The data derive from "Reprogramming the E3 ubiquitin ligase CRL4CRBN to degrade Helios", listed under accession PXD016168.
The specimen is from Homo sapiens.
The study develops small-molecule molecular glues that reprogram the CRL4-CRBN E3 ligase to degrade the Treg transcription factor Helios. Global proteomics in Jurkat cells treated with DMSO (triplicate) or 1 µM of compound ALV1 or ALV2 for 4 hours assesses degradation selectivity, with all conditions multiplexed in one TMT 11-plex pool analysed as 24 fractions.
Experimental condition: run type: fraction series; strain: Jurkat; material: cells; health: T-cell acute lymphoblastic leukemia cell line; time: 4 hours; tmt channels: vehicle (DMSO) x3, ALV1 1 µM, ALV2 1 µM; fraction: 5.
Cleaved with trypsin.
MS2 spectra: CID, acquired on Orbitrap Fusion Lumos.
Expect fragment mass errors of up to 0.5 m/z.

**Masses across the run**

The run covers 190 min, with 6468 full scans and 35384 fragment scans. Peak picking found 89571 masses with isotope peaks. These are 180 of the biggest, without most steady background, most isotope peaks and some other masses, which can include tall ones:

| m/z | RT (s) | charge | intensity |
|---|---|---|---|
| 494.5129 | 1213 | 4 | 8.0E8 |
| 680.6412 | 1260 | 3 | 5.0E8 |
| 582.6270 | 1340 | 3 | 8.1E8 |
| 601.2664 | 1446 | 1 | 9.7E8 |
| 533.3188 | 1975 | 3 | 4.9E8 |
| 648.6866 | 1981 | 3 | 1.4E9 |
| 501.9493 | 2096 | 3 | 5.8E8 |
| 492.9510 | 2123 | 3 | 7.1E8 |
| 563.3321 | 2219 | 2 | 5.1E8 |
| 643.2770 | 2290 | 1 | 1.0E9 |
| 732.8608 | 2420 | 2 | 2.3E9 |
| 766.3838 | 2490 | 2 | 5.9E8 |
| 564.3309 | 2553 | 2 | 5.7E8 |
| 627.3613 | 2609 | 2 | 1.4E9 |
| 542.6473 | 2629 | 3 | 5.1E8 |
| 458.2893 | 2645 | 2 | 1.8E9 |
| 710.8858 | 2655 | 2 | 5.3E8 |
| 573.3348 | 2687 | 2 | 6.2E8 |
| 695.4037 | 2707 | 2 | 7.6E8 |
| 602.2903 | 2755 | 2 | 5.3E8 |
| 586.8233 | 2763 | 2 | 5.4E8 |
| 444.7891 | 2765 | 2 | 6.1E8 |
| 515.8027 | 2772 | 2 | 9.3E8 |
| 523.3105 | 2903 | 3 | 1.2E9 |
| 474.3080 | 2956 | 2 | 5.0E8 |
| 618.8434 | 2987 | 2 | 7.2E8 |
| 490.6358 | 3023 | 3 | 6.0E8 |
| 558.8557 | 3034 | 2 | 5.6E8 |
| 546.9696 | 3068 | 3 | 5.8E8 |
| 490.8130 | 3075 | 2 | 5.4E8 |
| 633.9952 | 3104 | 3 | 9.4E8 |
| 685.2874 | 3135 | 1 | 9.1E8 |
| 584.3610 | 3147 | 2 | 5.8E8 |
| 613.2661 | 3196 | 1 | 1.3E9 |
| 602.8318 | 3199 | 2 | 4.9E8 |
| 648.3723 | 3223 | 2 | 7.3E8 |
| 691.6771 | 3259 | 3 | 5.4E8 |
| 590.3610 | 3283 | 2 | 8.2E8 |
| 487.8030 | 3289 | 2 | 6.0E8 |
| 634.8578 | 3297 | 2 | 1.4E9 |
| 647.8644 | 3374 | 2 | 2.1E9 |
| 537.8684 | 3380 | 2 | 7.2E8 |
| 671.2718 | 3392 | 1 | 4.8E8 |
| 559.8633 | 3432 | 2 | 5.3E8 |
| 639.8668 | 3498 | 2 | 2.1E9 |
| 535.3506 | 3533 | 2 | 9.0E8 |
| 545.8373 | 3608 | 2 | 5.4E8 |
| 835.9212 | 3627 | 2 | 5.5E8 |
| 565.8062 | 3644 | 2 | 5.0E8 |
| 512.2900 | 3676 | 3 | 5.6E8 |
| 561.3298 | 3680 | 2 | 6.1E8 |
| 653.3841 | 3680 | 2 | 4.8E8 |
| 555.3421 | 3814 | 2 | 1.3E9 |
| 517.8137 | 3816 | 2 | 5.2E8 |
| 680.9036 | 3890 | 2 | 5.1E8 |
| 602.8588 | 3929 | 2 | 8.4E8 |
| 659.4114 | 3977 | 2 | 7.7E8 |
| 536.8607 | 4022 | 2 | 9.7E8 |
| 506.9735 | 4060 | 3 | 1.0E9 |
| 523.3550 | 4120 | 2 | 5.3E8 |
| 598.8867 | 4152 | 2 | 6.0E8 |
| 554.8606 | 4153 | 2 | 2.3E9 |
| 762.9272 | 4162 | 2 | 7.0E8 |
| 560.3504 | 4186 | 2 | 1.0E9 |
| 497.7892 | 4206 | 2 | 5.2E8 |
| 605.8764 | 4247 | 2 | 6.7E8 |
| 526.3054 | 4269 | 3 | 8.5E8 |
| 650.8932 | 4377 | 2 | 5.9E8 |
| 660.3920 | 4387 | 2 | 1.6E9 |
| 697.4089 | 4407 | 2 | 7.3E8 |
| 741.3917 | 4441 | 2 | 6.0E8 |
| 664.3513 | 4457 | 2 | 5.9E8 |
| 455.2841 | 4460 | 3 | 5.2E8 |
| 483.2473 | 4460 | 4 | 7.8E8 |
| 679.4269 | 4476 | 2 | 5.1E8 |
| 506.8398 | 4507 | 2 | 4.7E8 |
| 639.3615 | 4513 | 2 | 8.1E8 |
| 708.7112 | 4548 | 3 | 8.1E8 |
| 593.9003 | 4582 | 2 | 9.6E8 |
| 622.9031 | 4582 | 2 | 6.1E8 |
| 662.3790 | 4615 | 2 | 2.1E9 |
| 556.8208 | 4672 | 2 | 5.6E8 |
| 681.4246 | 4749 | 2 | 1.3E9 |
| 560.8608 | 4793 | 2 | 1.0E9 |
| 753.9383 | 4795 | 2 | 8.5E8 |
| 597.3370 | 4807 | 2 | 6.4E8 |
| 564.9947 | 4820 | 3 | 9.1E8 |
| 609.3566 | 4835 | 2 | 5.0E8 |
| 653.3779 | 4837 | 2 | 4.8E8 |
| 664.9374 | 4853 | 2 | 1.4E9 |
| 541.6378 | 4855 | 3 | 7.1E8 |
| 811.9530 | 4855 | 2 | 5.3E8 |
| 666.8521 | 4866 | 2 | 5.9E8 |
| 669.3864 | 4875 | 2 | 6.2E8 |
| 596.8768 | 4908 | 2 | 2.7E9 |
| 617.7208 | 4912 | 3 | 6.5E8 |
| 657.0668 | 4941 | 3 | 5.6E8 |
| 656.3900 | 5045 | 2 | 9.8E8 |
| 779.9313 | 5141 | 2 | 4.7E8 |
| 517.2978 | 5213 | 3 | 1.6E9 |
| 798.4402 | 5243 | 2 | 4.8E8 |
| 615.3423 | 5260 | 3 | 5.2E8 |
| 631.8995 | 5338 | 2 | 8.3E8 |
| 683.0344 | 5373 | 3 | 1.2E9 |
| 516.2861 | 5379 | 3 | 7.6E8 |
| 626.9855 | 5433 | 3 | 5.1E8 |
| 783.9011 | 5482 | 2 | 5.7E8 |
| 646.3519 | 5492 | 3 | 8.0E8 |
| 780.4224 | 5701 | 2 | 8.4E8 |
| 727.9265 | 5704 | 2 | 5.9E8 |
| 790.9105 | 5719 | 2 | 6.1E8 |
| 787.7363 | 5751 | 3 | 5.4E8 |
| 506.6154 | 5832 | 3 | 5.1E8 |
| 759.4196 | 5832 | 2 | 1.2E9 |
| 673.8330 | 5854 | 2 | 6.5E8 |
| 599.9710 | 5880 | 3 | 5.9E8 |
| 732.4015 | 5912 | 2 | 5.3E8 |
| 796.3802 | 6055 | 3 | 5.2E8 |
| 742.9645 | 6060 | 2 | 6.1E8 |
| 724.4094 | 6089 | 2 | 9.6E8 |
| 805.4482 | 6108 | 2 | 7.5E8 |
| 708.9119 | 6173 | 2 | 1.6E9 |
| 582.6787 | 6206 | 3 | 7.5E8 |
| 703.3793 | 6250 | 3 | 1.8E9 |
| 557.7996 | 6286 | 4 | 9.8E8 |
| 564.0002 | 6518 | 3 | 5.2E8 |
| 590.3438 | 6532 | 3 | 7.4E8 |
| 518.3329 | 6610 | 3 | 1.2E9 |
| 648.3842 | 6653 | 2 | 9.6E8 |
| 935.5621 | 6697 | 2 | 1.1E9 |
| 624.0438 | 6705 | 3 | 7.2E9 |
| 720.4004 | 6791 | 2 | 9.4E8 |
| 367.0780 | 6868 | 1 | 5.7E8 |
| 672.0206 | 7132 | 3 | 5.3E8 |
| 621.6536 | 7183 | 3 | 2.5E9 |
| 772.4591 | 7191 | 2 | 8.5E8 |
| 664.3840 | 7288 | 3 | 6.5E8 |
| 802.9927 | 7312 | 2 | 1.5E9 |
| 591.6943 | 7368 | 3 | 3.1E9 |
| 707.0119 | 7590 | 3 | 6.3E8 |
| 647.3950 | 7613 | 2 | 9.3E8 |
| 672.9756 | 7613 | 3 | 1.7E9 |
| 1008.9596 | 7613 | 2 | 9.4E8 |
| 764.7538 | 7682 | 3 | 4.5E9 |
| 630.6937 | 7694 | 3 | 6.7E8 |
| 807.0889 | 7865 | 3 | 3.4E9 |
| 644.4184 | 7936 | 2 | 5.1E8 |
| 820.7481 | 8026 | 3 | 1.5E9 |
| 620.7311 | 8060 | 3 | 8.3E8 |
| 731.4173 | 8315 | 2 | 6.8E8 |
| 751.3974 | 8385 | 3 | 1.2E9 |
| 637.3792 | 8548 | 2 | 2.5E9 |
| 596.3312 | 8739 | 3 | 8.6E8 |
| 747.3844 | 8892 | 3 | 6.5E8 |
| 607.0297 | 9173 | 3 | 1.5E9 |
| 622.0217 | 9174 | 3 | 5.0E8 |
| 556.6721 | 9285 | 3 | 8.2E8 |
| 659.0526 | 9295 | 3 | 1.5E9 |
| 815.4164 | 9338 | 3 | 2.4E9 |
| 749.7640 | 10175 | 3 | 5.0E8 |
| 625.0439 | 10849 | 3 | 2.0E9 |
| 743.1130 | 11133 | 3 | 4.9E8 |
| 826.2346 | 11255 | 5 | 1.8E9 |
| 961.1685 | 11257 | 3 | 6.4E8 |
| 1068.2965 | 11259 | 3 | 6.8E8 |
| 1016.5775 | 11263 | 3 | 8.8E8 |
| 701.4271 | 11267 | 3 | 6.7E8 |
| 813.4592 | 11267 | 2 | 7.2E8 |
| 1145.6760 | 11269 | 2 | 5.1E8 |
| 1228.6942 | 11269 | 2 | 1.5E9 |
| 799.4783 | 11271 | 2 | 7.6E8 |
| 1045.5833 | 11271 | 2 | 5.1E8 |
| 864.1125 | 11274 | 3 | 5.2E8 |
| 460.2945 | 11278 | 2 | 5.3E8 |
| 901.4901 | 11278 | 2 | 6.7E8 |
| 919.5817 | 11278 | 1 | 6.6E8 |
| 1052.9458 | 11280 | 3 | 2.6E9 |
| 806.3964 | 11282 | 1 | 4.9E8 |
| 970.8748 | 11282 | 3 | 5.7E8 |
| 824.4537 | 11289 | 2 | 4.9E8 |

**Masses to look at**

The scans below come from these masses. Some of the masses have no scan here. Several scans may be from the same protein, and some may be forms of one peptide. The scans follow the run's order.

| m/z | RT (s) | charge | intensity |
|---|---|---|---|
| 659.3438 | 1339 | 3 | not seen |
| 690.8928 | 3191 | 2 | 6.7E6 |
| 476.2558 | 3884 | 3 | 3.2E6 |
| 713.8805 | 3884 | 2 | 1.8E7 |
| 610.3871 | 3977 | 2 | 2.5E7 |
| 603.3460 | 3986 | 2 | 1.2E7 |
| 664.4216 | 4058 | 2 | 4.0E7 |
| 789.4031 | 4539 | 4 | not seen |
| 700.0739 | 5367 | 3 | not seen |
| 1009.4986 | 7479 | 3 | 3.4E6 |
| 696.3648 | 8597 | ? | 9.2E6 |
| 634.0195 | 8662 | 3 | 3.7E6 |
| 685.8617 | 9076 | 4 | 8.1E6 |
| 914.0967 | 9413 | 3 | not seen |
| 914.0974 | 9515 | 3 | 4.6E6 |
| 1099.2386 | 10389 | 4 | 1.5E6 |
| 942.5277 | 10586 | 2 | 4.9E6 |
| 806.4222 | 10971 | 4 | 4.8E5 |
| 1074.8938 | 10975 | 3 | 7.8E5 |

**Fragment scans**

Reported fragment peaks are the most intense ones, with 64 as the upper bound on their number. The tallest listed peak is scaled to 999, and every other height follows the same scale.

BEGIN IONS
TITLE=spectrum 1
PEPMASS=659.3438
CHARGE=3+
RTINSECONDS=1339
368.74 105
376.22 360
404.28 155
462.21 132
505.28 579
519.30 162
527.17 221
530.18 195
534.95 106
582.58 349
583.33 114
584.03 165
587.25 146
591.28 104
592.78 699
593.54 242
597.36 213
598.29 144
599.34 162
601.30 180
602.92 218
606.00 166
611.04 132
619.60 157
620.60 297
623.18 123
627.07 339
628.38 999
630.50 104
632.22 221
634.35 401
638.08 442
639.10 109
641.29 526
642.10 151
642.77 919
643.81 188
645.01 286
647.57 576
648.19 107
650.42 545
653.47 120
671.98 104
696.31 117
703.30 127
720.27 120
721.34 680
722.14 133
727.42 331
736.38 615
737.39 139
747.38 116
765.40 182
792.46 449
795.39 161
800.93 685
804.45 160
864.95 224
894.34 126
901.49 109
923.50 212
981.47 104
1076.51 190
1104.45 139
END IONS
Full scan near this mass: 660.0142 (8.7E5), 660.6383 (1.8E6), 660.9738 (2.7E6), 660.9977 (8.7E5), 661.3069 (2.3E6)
Peak labels:
- y1, 376.22
- b6++ or b2-H2O, 462.21
- y2, 505.28
- b7++, 519.30
- y7++, 527.17
- y8++, 591.28
- b8++, 592.78
- b9++, 628.38
- y3, 634.35
- y9++, 641.29
- p-H2O+++, 653.47
- b10++, 671.98
- b4, 696.31
- y4-H2O, 703.30
- y4, 721.34
- y4 isotope, 722.14
- b11-H2O++, 727.42
- b11++, 736.38
- y5, 792.46
- b5, 795.39
- b12++, 800.93
- b6, 923.50
Candidate: [TMT6plex]-HLSEVQNM[Oxidation]ASEEK[TMT6plex]
Estimated probability: 99%
Protein: Isocitrate dehydrogenase [NAD] subunit beta, mitochondrial (IDH3B, O43837)

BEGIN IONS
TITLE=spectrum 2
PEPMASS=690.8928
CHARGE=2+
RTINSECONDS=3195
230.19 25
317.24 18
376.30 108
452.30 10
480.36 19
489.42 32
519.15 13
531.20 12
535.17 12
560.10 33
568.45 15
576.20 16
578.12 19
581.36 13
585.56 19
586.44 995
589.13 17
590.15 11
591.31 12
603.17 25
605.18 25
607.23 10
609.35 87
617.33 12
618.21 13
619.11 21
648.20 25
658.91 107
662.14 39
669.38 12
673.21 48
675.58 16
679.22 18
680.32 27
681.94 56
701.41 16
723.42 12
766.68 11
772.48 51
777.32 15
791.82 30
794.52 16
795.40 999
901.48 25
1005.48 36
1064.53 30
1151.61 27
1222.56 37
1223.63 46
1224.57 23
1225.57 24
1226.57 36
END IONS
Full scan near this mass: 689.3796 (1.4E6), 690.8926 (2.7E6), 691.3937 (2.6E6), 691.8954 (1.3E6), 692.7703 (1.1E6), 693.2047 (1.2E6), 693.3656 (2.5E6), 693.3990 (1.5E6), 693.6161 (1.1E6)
Peak labels:
- y1, 376.30
- y2, 489.42
- y3, 586.44
- b3, 609.35
- b4, 680.32
- p-H2O++, 681.94
- y5, 772.48
- b5, 795.40
- y6, 901.48
- b7, 1005.48
- y7, 1064.53
Candidate: [TMT6plex]-SYEADPLK[TMT6plex]
Estimated probability: 99%
Protein: Glutathione S-transferase C-terminal domain-containing protein (GSTCD, Q8NEC7)

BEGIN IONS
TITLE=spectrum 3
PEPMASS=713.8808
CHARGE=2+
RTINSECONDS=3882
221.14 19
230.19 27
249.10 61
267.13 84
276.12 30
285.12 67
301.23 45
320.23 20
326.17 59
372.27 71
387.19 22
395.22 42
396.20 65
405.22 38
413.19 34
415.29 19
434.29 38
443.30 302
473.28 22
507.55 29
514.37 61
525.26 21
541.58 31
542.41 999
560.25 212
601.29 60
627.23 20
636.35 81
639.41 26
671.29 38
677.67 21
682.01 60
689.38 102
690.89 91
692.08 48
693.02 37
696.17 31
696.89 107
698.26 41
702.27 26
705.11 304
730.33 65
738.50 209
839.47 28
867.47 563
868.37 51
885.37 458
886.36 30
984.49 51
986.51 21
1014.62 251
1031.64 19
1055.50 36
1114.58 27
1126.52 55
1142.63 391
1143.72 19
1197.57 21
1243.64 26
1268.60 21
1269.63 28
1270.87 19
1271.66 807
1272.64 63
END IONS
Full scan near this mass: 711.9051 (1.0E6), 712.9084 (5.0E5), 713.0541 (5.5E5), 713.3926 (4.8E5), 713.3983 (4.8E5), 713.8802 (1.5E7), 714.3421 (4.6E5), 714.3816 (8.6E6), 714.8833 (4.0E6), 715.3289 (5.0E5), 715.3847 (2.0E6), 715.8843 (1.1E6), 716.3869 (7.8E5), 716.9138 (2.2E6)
Peak labels:
- y2-H2O, 267.13
- y2, 285.12
- b1, 301.23
- b2, 372.27
- y3-H2O, 395.22
- y3-NH3, 396.20
- y3, 413.19
- a3, 415.29
- b3, 443.30
- a4, 514.37
- b4, 542.41
- y4, 560.25
- b5, 639.41
- y5-H2O, 671.29
- y5, 689.38
- p-H2O++, 705.11
- b6, 738.50
- b7, 867.47
- y7, 885.37
- y7 isotope, 886.36
- y8, 984.49
- b8, 1014.62
- y9, 1055.50
- y10, 1126.52
- b9, 1142.63
- b9 isotope, 1143.72
- b10, 1271.66
- b10 isotope, 1272.64
Candidate: [TMT6plex]-AAAVPVEFQEH
Estimated probability: 99%
Protein: Isocitrate dehydrogenase [NAD] subunit beta, mitochondrial (IDH3B, O43837)

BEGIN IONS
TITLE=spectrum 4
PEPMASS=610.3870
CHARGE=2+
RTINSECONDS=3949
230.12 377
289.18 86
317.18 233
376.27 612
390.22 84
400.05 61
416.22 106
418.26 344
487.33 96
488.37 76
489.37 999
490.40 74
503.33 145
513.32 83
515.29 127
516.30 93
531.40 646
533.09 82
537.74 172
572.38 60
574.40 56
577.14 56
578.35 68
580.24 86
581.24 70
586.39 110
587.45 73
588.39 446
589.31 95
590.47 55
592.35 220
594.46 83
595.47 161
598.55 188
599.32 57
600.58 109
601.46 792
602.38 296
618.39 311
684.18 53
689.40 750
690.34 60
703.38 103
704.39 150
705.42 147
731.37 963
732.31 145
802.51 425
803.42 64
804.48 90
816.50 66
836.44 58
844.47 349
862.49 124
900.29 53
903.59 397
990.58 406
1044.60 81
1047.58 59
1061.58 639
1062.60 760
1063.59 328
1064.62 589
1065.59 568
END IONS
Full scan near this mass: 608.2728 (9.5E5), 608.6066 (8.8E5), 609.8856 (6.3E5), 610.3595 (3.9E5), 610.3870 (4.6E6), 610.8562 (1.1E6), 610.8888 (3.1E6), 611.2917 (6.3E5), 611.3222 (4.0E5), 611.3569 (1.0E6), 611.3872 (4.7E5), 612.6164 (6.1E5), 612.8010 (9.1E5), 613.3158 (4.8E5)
Peak labels:
- a1, 289.18
- b1, 317.18
- y1, 376.27
- a2, 390.22
- b2, 418.26
- y2, 489.37
- y2 isotope, 490.40
- a3, 503.33
- b3-H2O, 513.32
- b3, 531.40
- a4, 574.40
- p-H2O++, 601.46
- y3, 618.39
- y4, 689.40
- y4 isotope, 690.34
- a5, 703.38
- b5, 731.37
- b5 isotope, 732.31
- y5, 802.51
- y5 isotope, 803.42
- a6, 816.50
- b6, 844.47
- y6, 903.59
Candidate: [TMT6plex]-STLAELK[TMT6plex]
Estimated probability: 99%
Protein: Mitotic checkpoint serine/threonine-protein kinase BUB1 beta (BUB1B, O60566)

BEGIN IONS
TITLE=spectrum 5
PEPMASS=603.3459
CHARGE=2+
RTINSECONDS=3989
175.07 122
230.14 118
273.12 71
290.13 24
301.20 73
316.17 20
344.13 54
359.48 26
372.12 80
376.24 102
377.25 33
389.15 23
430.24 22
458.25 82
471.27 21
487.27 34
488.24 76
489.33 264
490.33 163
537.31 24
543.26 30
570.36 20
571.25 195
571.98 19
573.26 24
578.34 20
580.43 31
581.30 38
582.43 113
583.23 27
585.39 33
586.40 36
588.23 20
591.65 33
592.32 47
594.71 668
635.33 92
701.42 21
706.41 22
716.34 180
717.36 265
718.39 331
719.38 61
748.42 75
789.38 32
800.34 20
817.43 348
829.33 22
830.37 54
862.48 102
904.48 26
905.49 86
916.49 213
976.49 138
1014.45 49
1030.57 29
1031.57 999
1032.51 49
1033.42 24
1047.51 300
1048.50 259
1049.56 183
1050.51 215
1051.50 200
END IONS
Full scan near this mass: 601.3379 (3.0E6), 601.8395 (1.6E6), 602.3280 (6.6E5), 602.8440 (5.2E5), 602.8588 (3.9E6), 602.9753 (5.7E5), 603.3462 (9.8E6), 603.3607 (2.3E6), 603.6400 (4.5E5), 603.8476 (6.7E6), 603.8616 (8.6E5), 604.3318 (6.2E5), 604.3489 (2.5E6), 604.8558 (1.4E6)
Peak labels:
- y1, 175.07
- y2-NH3, 273.12
- y2, 290.13
- a1, 316.17
- b1, 344.13
- y3-NH3, 372.12
- y3, 389.15
- a2, 430.24
- b2, 458.25
- y4-NH3, 471.27
- y4, 488.24
- a3, 543.26
- b3, 571.25
- p-H2O++, 594.71
- y5, 635.33
- b4-NH3, 701.42
- b4, 718.39
- b4 isotope, 719.38
- y6, 748.42
- b5-NH3, 800.34
- b5, 817.43
- y7, 862.48
- b6, 916.49
- b7-NH3, 1014.45
- b7, 1031.57
- b7 isotope, 1032.51
Candidate: [TMT6plex]-NNLFVVDR
Estimated probability: 99%
Protein: AT-rich interactive domain-containing protein 1B (ARID1B, Q8NFD5)

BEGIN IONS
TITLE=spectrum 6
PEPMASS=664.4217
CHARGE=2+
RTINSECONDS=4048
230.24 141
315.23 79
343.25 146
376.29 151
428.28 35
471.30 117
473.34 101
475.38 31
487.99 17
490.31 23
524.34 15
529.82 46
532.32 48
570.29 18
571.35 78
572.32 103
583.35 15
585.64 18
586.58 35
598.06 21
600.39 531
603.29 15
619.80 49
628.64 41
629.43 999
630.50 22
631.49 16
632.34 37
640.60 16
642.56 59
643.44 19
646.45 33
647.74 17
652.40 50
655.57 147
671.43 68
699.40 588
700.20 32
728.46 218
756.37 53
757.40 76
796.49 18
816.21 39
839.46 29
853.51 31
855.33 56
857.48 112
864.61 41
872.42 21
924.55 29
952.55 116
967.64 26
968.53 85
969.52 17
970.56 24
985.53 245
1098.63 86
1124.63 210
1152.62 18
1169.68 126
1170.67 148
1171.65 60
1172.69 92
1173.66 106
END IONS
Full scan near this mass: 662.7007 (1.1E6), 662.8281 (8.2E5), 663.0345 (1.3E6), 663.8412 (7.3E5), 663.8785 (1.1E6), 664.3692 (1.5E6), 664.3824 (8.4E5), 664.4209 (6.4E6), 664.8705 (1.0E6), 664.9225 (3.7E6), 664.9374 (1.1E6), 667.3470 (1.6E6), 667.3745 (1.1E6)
Peak labels:
- b1, 343.25
- y1, 376.29
- b2, 471.30
- y2, 475.38
- y3, 532.32
- a3, 572.32
- b3-NH3, 583.35
- b3, 600.39
- y4, 629.43
- y4 isotope, 630.50
- p-H2O++, 655.57
- a4, 671.43
- b4, 699.40
- b4 isotope, 700.20
- y5, 728.46
- b5, 796.49
- y6-H2O, 839.46
- b6, 853.51
- y6, 857.48
- a7, 924.55
- b7, 952.55
- y7-H2O, 967.64
- y7-NH3, 968.53
- y7-NH3 isotope, 969.52
- y7, 985.53
Candidate: [TMT6plex]-IQEVPGVK[TMT6plex]
Estimated probability: 99%
Protein: Glutathione S-transferase C-terminal domain-containing protein (GSTCD, Q8NEC7)

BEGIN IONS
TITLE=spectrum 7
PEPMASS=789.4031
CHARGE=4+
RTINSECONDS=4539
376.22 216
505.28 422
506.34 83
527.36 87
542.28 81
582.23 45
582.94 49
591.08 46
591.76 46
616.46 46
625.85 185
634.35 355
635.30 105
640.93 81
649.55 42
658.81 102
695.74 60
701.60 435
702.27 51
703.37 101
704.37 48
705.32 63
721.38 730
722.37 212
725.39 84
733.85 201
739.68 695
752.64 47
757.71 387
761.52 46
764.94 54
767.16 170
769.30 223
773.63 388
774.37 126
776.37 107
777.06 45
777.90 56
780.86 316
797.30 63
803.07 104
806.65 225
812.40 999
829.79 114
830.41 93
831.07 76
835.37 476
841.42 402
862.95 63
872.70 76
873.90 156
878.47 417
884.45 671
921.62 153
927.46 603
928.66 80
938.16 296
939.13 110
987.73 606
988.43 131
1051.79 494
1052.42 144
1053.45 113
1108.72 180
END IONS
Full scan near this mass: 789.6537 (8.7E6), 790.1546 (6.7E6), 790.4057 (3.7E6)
Relative to scan 1, this peptide measures about 1178.57 Da heavier. Shared peaks include that scan's y1, y2, y3, y4, y7++ and y9++. Shifted by that mass, divided by the ion's charge: that scan's b7++ to 1108.72 (b18++ here).
Peak labels:
- y1, 376.22
- y2, 505.28
- y2 isotope, 506.34
- y7++, 527.36
- b4, 542.28
- y3-H2O, 616.46
- b15+++, 625.85
- y3, 634.35
- y3 isotope, 635.30
- y9++, 640.93
- b16+++, 658.81
- b17+++, 701.60
- y4-H2O, 703.37
- y4, 721.38
- y4 isotope, 722.37
- b18+++, 739.68
- b12++, 773.63
- y5-H2O, 774.37
- b20+++, 812.40
- b13++, 829.79
- b21+++, 841.42
- y13++ or b14++, 873.90
- b22+++, 884.45
- b23+++, 927.46
- b15++, 938.16
- b16++, 987.73
- b17++, 1051.79
- b18++, 1108.72
Candidate: [TMT6plex]-AAAVPVEFQEHHLSEVQNM[Oxidation]ASEEK[TMT6plex]
Estimated probability: 99%
Protein: Isocitrate dehydrogenase [NAD] subunit beta, mitochondrial (IDH3B, O43837)

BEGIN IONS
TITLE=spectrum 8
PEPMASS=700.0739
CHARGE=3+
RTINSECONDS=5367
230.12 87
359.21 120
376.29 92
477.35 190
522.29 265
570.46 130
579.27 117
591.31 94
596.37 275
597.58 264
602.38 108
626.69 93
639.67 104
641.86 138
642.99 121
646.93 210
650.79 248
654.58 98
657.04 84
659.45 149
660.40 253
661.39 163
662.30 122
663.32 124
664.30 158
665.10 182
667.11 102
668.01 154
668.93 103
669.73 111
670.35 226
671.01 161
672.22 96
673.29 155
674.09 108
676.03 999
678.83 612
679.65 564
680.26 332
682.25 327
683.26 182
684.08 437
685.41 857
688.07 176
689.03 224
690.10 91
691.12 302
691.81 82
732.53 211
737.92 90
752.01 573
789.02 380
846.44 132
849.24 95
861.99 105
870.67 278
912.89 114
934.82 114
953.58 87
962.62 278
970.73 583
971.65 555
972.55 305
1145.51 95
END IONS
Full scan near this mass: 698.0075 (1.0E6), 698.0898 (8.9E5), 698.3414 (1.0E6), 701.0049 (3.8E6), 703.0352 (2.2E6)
Peak labels:
- b1, 359.21
- y6++, 477.35
- b2, 522.29
- y8++, 570.46
- a3, 591.31
- y5, 596.37
- y10++, 684.08
- b4, 732.53
- b9++, 752.01
- y12++, 789.02
- b5, 846.44
- b11++, 849.24
- y13++, 870.67
- b12++, 912.89
- y6, 953.58
- b13++, 962.62
- b8, 1145.51
Candidate: [TMT6plex]-EYPLNIGEK[TMT6plex]PPQVR
Estimated probability: 99%
Protein: FERM domain-containing protein 4B (FRMD4B, Q9Y2L6)

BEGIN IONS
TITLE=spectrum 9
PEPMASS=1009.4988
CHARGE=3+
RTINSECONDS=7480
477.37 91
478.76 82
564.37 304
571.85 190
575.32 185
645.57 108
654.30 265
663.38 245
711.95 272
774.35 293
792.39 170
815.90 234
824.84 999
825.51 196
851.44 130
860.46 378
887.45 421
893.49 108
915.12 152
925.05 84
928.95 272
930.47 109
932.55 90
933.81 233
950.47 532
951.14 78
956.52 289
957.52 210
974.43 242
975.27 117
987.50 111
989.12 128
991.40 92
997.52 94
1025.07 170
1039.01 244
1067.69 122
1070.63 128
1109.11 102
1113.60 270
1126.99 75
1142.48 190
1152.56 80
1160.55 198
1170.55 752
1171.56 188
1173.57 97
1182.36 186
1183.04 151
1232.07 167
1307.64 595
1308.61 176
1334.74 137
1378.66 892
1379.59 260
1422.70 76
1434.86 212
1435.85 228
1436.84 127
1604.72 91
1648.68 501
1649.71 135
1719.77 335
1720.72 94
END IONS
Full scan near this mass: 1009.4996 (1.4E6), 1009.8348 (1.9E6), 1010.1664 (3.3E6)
Peak labels:
- y2, 477.37
- y3, 564.37
- b3, 575.32
- y10++ or b9++, 654.30
- y4, 663.38
- y11++, 711.95
- b5, 774.35
- y5, 792.39
- y13-H2O++, 815.90
- y13++, 824.84
- b13-H2O++ or y14-H2O++, 851.44
- y14++ or b13++, 860.46
- b6, 887.45
- y6, 893.49
- y15-H2O++, 925.05
- b14++, 928.95
- y7-H2O, 932.55
- y15++, 933.81
- y7, 950.47
- b7-H2O, 956.52
- b7, 974.43
- b7 isotope, 975.27
- b16++, 1039.01
- b17++, 1067.69
- y17++, 1070.63
- b18-H2O++, 1109.11
- y8, 1113.60
- y18++, 1126.99
- b8-H2O, 1142.48
- y9-H2O, 1152.56
- b8, 1160.55
- y9, 1170.55
- y9 isotope, 1171.56
- b19-H2O++, 1173.57
- b20++, 1232.07
- y10 or b9, 1307.64
- y22++, 1334.74
- b10, 1378.66
- b10 isotope, 1379.59
- y11, 1422.70
- b12, 1604.72
- y13, 1648.68
- y13 isotope, 1649.71
- y14 or b13, 1719.77
Candidate: [TMT6plex]-ESEAQISWFAPEDHGYGTEVSTK[TMT6plex]
Estimated probability: 99%
Protein: ATP-dependent DNA/RNA helicase DHX36 (DHX36, Q9H2U1)

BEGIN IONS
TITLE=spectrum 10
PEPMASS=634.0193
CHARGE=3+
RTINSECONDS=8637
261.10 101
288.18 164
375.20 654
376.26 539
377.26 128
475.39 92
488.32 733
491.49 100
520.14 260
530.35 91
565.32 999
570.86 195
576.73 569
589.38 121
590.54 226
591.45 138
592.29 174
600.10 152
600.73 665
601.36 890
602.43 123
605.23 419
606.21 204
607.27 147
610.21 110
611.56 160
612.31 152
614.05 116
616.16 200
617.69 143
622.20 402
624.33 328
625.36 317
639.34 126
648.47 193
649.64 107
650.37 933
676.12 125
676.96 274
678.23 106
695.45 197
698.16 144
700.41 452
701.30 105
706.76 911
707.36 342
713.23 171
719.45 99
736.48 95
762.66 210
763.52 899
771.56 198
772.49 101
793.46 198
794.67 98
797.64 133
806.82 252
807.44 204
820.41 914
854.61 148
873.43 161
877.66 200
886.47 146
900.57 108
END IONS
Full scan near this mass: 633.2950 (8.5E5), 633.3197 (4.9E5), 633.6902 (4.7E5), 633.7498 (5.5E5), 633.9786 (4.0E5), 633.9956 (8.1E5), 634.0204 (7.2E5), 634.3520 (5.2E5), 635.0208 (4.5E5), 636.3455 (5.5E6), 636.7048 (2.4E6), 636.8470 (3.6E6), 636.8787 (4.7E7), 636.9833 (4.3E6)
Peak labels:
- y2, 288.18
- y3, 375.20
- y4, 488.32
- b8++, 565.32
- y11++, 600.10
- b9++, 600.73
- y5, 601.36
- y5 isotope, 602.43
- b3, 605.23
- b3 isotope, 606.21
- y12++, 648.47
- b10++, 650.37
- y6, 700.41
- y6 isotope, 701.30
- b11++, 706.76
- b12++, 763.52
- y7, 771.56
- y7 isotope, 772.49
- b13++, 806.82
- b14-H2O++, 854.61
- b6, 886.47
- y8, 900.57
Candidate: [TMT6plex]-LM[Oxidation]DPPSNEAVLLSIR
Estimated probability: 99%
Protein: ATP-dependent DNA/RNA helicase DHX36 (DHX36, Q9H2U1)

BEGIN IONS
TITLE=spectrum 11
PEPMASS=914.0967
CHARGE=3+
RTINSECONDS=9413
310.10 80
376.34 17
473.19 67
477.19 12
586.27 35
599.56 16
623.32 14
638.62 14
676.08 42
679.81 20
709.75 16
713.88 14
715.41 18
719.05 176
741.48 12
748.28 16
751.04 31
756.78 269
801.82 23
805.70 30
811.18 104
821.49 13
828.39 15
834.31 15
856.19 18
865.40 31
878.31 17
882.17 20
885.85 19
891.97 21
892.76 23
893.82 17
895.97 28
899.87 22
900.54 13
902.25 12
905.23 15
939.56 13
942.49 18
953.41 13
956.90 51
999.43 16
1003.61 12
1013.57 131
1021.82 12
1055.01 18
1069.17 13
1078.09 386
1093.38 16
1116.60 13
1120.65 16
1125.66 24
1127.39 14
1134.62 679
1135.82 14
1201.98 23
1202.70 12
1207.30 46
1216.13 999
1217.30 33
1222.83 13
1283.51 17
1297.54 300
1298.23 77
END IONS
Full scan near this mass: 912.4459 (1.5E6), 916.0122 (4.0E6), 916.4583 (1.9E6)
Peak labels:
- y2, 310.10
- y3, 473.19
- y4, 586.27
- b16+++, 676.08
- b10++, 679.81
- b17+++, 719.05
- b18+++, 756.78
- b19+++ or y6-NH3, 811.18
- b14++, 899.87
- b15++, 956.90
- b16++, 1013.57
- b17++, 1078.09
- b18-H2O++, 1125.66
- b18++, 1134.62
- b19-H2O++, 1207.30
- b19++, 1216.13
- b20++, 1297.54
Candidate: [TMT6plex]-DHVSLGDYEIHDGMNLELYYQ
Estimated probability: 99%
Protein: Ubiquitin-like protein 5 (UBL5, Q9BZL1)

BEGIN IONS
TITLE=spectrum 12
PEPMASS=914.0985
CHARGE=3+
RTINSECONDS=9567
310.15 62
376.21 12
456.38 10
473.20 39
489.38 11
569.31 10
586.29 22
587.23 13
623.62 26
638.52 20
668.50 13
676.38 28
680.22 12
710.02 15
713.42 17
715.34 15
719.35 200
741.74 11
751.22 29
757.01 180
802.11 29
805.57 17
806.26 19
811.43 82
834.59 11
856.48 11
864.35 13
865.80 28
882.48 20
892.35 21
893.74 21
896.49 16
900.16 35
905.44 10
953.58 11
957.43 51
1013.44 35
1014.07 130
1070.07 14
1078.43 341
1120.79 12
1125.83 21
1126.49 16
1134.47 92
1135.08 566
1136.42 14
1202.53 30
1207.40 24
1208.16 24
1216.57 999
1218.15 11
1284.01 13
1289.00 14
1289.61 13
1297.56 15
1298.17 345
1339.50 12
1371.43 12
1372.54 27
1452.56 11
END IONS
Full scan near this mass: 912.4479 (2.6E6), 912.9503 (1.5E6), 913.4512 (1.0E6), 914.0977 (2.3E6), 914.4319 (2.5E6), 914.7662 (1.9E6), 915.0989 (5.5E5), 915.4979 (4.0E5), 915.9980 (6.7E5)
The same precursor as scan 11, but 3 min later. Shared peaks include that scan's b17++, b17+++, b18++, b18+++, b19++, y2, y3 and y4.
Peak labels:
- y2, 310.15
- y3, 473.20
- y4, 586.29
- b17+++, 719.35
- b18+++, 757.01
- y6-NH3 or b19+++, 811.43
- b14++, 900.16
- b15++, 957.43
- b16++, 1013.44
- b17++, 1078.43
- b18++, 1134.47
- b19++, 1216.57
Candidate: [TMT6plex]-DHVSLGDYEIHDGMNLELYYQ
Estimated probability: 99%
Protein: Ubiquitin-like protein 5 (UBL5, Q9BZL1)

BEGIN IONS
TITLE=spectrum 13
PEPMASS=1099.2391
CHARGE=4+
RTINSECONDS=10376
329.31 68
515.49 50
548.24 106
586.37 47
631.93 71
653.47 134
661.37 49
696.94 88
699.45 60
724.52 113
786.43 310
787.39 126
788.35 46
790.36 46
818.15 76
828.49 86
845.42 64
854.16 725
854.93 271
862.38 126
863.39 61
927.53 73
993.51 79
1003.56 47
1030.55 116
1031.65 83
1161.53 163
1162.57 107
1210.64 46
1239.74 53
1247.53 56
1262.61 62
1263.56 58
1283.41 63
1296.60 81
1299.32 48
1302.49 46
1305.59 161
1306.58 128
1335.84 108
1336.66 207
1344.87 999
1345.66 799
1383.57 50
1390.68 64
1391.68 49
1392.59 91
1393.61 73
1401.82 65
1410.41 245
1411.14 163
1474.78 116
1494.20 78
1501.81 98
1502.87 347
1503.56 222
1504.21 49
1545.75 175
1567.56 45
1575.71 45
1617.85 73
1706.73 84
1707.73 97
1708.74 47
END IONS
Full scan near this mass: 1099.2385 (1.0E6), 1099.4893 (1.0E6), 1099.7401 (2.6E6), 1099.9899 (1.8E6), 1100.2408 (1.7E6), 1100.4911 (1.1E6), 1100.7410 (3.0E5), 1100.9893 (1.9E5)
Peak labels:
- b1, 329.31
- y5, 548.24
- y13++, 653.47
- y6, 661.37
- y14++, 696.94
- b12++, 724.52
- b6, 786.43
- b6 isotope, 787.39
- y8-NH3, 845.42
- b14++, 854.16
- y8, 862.38
- y8 isotope, 863.39
- y9, 993.51
- b8, 1030.55
- b8 isotope, 1031.65
- b9, 1161.53
- b9 isotope, 1162.57
- b10, 1262.61
- b10 isotope, 1263.56
- b22++, 1299.32
- y13, 1305.59
- y13 isotope, 1306.58
- y25++, 1344.87
- b11, 1390.68
- b11 isotope, 1391.68
- y14, 1392.59
- y14 isotope, 1393.61
- y26++, 1410.41
- b25++, 1501.81
- y28++, 1502.87
- y15-NH3, 1503.56
- b13, 1575.71
- b14, 1706.73
- b14 isotope, 1707.73
Candidate: [TMT6plex]-VPGSSEPFMTQGQMPNSSMQDMYNQSPSGAMSNLGMGQR
Estimated probability: 90%
Protein: AT-rich interactive domain-containing protein 1B (ARID1B, Q8NFD5)

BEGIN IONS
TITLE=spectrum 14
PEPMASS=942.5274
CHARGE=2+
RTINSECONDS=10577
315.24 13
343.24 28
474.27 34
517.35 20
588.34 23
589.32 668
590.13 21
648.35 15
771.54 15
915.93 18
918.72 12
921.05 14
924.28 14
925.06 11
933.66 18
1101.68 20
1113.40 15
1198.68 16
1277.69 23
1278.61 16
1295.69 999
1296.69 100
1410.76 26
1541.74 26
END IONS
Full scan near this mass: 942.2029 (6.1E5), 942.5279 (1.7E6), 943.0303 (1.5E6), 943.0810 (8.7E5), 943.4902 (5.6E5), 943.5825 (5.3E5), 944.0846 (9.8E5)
Peak labels:
- a1, 315.24
- b1, 343.24
- b2, 474.27
- b3, 589.32
- b3 isotope, 590.13
- y11, 1198.68
- y12-H2O, 1277.69
- y12, 1295.69
- y12 isotope, 1296.69
- y13, 1410.76
- y14, 1541.74
Candidate: [TMT6plex]-LMDPPSNEAVLLSIR
Estimated probability: 90%
Protein: ATP-dependent DNA/RNA helicase DHX36 (DHX36, Q9H2U1)

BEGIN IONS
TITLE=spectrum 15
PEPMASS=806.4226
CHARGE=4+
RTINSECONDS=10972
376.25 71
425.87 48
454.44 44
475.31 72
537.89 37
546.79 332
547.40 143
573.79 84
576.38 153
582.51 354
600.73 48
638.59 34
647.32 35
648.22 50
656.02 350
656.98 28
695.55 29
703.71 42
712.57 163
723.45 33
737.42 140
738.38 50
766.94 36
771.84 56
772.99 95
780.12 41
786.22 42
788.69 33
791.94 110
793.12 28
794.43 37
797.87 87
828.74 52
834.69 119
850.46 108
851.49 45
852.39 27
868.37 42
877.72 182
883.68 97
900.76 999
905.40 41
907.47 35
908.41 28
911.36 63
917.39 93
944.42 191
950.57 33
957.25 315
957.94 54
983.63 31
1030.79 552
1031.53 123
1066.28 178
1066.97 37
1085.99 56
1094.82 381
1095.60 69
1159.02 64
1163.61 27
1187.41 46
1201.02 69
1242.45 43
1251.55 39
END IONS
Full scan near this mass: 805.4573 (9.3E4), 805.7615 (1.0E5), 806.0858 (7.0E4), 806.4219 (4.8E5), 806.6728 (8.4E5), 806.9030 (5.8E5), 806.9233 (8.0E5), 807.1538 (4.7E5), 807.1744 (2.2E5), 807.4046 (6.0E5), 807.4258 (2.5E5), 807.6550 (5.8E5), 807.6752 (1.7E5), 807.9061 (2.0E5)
Peak labels:
- b9++, 546.79
- b3-H2O, 547.40
- b10++, 582.51
- b11++, 656.02
- b12++, 712.57
- b5, 737.42
- b5 isotope, 738.38
- y21+++, 772.99
- y22+++, 791.94
- b6, 850.46
- b6 isotope, 851.49
- y16++, 900.76
- b16++, 917.39
- y17++, 957.25
- y18++, 1030.79
- y19++, 1066.28
- y20++, 1094.82
- b10, 1163.61
Candidate: [TMT6plex]-TYATALGQGAFLPAELSLQHPETQIHAE
Estimated probability: 90%
Protein: Rho GTPase-activating protein 32 (ARHGAP32, A7KAX9)

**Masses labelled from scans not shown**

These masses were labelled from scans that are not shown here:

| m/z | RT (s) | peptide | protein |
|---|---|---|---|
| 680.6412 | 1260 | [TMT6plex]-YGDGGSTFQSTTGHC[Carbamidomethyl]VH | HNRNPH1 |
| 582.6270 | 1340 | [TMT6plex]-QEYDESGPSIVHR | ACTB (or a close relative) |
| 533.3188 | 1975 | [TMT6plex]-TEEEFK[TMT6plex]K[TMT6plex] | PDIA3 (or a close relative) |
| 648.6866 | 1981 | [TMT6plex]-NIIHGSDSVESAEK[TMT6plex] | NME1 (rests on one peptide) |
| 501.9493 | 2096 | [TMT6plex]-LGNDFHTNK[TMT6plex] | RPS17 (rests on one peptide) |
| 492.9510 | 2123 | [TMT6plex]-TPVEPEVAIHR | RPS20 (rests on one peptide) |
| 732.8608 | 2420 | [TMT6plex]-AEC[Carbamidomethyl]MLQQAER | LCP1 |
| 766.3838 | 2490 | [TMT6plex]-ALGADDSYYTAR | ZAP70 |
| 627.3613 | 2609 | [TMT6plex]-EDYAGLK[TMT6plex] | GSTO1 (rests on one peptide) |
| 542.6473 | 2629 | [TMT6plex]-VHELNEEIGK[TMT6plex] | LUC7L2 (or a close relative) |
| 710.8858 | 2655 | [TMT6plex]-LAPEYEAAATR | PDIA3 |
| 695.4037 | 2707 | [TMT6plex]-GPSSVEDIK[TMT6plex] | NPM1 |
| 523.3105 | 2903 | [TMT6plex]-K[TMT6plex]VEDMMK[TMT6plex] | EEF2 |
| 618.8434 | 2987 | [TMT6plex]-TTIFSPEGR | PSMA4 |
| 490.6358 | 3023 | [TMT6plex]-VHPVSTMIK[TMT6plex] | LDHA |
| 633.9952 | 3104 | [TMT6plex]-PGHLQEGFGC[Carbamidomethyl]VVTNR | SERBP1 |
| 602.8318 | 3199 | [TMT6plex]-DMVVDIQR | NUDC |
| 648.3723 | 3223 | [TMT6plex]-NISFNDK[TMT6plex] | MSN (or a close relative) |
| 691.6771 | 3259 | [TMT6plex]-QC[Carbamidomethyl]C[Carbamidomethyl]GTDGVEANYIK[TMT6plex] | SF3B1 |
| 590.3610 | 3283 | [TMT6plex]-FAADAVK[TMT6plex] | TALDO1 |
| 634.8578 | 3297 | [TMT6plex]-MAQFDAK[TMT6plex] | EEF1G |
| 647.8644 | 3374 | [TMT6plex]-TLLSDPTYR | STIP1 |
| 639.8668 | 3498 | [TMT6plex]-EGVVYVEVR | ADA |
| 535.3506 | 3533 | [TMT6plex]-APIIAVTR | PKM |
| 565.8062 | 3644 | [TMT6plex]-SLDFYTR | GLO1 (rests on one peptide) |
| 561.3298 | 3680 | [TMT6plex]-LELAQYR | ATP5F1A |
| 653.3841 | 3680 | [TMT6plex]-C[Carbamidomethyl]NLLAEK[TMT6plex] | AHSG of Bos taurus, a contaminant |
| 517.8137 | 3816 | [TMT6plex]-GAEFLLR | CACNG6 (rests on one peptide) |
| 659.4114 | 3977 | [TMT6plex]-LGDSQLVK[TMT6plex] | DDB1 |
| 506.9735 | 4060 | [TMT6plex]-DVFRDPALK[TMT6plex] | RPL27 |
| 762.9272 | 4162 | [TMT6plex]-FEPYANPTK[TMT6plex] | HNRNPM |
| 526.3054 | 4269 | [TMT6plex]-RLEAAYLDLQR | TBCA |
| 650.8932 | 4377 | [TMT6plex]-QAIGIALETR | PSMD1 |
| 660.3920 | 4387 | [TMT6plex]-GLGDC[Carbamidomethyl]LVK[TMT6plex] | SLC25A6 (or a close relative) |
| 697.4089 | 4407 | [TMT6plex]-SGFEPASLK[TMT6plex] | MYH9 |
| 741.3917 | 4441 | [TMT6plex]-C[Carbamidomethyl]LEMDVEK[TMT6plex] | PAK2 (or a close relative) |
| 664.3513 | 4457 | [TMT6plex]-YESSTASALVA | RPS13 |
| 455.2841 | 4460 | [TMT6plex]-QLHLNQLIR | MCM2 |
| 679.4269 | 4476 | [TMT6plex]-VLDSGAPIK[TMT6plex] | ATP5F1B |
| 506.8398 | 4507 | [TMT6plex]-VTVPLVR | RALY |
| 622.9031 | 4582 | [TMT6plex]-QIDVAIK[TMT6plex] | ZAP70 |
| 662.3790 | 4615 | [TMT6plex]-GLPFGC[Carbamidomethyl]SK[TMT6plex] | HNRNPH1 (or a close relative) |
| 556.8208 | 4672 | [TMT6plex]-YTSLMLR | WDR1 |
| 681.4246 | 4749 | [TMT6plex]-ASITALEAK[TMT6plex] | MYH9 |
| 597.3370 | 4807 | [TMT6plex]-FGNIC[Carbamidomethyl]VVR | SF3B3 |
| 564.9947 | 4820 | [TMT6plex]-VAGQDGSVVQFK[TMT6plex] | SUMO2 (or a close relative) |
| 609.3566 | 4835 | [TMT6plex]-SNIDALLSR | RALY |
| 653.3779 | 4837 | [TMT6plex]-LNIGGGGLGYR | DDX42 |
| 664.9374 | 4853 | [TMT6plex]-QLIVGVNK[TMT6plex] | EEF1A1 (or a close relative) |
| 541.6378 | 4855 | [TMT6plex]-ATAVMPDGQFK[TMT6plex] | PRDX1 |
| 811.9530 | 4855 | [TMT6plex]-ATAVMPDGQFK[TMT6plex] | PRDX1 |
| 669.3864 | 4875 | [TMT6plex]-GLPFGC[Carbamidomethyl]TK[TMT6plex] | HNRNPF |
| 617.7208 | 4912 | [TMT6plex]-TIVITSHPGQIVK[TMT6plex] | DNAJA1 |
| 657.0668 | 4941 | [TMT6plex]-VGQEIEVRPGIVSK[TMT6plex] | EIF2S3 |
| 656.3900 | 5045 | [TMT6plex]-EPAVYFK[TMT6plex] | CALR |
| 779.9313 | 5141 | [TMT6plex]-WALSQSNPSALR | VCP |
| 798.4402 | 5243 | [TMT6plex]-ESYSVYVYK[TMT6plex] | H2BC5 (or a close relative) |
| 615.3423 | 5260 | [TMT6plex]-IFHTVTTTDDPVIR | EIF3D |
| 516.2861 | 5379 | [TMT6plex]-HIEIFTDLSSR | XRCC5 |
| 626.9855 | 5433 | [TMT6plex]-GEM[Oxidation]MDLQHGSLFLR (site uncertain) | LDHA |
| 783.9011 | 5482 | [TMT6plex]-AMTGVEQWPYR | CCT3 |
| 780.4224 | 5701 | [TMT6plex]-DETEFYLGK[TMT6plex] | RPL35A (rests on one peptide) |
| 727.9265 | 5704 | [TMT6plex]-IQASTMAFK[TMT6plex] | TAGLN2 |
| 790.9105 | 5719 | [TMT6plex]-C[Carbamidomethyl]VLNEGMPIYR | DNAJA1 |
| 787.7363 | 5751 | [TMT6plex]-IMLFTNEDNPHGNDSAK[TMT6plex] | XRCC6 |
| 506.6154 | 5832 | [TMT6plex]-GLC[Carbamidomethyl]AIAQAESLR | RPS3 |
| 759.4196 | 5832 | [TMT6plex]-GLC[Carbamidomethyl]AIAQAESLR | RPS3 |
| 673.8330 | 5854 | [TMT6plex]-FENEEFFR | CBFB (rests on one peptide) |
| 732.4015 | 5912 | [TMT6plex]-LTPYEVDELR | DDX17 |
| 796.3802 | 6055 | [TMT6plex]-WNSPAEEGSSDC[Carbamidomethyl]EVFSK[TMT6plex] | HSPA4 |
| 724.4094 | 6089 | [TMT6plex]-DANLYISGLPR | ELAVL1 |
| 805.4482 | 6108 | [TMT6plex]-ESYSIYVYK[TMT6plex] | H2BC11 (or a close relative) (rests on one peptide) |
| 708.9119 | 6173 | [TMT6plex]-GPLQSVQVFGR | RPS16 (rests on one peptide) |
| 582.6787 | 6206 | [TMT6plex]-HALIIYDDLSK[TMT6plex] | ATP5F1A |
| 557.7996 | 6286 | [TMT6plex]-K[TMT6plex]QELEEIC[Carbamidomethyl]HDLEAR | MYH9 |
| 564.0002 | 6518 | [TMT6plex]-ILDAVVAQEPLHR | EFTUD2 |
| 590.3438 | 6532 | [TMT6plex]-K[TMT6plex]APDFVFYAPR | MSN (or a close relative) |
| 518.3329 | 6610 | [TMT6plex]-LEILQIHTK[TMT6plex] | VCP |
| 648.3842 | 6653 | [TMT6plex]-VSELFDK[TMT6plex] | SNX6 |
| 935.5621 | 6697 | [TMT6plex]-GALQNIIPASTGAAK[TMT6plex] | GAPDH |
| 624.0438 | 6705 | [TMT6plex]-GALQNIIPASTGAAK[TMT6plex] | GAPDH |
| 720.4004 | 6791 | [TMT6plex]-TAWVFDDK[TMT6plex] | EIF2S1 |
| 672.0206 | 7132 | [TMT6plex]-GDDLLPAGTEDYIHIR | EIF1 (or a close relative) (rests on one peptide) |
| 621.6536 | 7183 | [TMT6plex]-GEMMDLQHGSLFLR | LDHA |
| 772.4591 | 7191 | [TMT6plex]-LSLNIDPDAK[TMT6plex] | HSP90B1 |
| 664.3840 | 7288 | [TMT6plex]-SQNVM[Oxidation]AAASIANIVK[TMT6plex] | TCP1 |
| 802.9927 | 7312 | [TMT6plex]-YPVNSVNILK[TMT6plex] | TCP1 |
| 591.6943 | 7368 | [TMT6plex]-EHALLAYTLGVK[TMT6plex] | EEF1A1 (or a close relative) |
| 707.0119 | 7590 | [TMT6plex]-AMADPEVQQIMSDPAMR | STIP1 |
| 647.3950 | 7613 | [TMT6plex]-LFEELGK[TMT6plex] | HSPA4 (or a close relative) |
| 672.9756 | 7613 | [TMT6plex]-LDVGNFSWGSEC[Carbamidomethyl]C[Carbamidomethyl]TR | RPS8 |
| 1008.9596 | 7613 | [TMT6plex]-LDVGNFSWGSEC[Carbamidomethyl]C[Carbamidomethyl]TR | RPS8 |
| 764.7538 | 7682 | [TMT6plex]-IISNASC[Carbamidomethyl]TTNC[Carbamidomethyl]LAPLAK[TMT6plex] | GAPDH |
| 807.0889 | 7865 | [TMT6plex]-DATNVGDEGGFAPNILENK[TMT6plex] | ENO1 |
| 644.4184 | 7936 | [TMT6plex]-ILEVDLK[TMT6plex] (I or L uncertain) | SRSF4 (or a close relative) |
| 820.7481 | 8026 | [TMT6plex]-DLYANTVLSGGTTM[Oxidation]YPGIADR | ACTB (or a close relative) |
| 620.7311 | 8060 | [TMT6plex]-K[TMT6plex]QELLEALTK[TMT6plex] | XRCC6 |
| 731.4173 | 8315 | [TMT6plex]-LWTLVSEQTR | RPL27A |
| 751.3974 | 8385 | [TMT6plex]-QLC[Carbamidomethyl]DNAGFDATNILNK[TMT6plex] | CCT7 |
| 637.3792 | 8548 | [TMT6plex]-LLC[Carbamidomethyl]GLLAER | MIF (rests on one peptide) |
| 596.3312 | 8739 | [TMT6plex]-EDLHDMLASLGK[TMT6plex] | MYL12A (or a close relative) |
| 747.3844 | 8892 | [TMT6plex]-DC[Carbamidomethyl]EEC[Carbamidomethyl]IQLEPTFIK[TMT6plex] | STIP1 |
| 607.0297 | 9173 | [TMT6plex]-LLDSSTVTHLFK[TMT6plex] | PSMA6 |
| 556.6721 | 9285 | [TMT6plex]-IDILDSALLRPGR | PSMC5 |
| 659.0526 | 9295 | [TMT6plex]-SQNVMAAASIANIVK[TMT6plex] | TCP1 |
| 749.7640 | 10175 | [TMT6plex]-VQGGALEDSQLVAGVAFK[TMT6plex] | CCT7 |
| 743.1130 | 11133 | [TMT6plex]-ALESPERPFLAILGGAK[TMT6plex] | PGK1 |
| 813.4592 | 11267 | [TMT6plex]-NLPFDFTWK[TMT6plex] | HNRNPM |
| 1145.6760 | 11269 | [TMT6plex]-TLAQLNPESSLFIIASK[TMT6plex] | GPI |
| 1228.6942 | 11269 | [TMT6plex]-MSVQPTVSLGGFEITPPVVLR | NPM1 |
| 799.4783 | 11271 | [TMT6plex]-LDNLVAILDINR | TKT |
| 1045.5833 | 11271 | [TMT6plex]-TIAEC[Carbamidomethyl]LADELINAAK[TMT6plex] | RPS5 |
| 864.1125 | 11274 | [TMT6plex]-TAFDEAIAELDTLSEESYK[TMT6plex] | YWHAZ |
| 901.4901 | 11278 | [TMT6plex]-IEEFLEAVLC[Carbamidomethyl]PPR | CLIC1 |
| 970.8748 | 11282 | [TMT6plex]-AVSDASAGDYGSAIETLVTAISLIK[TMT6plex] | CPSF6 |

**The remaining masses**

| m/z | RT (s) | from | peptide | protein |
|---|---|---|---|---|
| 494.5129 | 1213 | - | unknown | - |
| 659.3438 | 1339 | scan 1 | [TMT6plex]-HLSEVQNM[Oxidation]ASEEK[TMT6plex] | IDH3B |
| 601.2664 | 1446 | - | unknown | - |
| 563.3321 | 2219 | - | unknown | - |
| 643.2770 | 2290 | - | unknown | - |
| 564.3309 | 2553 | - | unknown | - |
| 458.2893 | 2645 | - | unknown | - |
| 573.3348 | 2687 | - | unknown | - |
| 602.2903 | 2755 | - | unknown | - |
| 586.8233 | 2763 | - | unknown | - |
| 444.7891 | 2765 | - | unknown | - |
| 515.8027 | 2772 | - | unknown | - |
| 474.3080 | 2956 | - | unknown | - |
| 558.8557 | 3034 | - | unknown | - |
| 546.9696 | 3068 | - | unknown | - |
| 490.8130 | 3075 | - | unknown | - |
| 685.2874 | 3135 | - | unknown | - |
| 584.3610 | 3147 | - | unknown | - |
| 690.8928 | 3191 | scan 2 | [TMT6plex]-SYEADPLK[TMT6plex] | GSTCD |
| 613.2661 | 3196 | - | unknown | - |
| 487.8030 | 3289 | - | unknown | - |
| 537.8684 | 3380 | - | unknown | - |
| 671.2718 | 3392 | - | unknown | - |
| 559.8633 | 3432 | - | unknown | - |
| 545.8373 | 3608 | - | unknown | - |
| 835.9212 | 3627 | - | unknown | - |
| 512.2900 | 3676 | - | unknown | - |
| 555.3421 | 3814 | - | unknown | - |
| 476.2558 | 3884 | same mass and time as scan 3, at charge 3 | [TMT6plex]-AAAVPVEFQEH | IDH3B |
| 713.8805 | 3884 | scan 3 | [TMT6plex]-AAAVPVEFQEH | IDH3B |
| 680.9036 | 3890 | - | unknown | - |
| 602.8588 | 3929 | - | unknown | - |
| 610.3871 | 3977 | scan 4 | [TMT6plex]-STLAELK[TMT6plex] | BUB1B |
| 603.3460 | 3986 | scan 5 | [TMT6plex]-NNLFVVDR | ARID1B |
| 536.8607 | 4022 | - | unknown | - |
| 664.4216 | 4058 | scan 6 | [TMT6plex]-IQEVPGVK[TMT6plex] | GSTCD |
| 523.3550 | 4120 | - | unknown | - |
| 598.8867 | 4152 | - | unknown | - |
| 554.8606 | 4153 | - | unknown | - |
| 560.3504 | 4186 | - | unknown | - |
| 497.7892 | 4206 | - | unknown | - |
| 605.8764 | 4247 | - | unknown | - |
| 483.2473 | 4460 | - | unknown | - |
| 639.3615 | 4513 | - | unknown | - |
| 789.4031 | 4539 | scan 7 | [TMT6plex]-AAAVPVEFQEHHLSEVQNM[Oxidation]ASEEK[TMT6plex] | IDH3B |
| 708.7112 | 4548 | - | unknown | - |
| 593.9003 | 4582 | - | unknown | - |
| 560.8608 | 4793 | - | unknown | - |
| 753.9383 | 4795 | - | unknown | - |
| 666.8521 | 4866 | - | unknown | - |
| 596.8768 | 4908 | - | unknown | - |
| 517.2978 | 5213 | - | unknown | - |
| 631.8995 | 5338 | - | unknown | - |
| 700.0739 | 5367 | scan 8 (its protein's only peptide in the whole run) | [TMT6plex]-EYPLNIGEK[TMT6plex]PPQVR | FRMD4B (rests on one peptide) |
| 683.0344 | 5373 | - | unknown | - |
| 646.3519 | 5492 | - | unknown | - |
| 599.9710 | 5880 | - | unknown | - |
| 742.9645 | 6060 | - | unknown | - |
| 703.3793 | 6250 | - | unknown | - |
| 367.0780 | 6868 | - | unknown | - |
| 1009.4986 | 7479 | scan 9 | [TMT6plex]-ESEAQISWFAPEDHGYGTEVSTK[TMT6plex] | DHX36 |
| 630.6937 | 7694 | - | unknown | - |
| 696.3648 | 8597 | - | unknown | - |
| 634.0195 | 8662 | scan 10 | [TMT6plex]-LM[Oxidation]DPPSNEAVLLSIR | DHX36 |
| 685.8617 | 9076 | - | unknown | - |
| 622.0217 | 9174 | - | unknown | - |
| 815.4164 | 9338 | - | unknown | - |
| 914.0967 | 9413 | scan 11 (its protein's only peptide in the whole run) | [TMT6plex]-DHVSLGDYEIHDGMNLELYYQ | UBL5 (rests on one peptide) |
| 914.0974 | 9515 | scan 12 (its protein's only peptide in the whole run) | [TMT6plex]-DHVSLGDYEIHDGMNLELYYQ | UBL5 (rests on one peptide) |
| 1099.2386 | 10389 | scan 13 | [TMT6plex]-VPGSSEPFMTQGQMPNSSMQDMYNQSPSGAMSNLGMGQR | ARID1B |
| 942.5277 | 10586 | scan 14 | [TMT6plex]-LMDPPSNEAVLLSIR | DHX36 |
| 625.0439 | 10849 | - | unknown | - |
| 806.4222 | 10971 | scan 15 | [TMT6plex]-TYATALGQGAFLPAELSLQHPETQIHAE | ARHGAP32 |
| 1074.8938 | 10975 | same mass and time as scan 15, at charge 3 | [TMT6plex]-TYATALGQGAFLPAELSLQHPETQIHAE | ARHGAP32 |
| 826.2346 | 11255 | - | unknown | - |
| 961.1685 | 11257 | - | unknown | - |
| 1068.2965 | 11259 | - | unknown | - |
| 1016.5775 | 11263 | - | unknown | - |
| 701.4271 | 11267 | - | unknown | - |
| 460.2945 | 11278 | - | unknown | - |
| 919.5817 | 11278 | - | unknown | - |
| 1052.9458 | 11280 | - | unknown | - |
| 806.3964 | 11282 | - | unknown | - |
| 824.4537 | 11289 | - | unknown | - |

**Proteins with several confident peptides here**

- Scans 1, 3 and 7: 3 peptides of Isocitrate dehydrogenase [NAD] subunit beta, mitochondrial (IDH3B, O43837). These scans cover residues 73-96 of its 385 residues.
- Scans 2 and 6: 2 peptides of Glutathione S-transferase C-terminal domain-containing protein (GSTCD, Q8NEC7). These scans cover residues 116-123 and 322-329 of its 633 residues.
- Scans 5 and 13: 2 peptides of AT-rich interactive domain-containing protein 1B (ARID1B, Q8NFD5). These scans cover residues 1358-1396 and 1865-1872 of its 2319 residues.
- Scans 9, 10 and 14: 2 peptides of ATP-dependent DNA/RNA helicase DHX36 (DHX36, Q9H2U1). These scans cover residues 109-131 and 658-672 of its 1008 residues.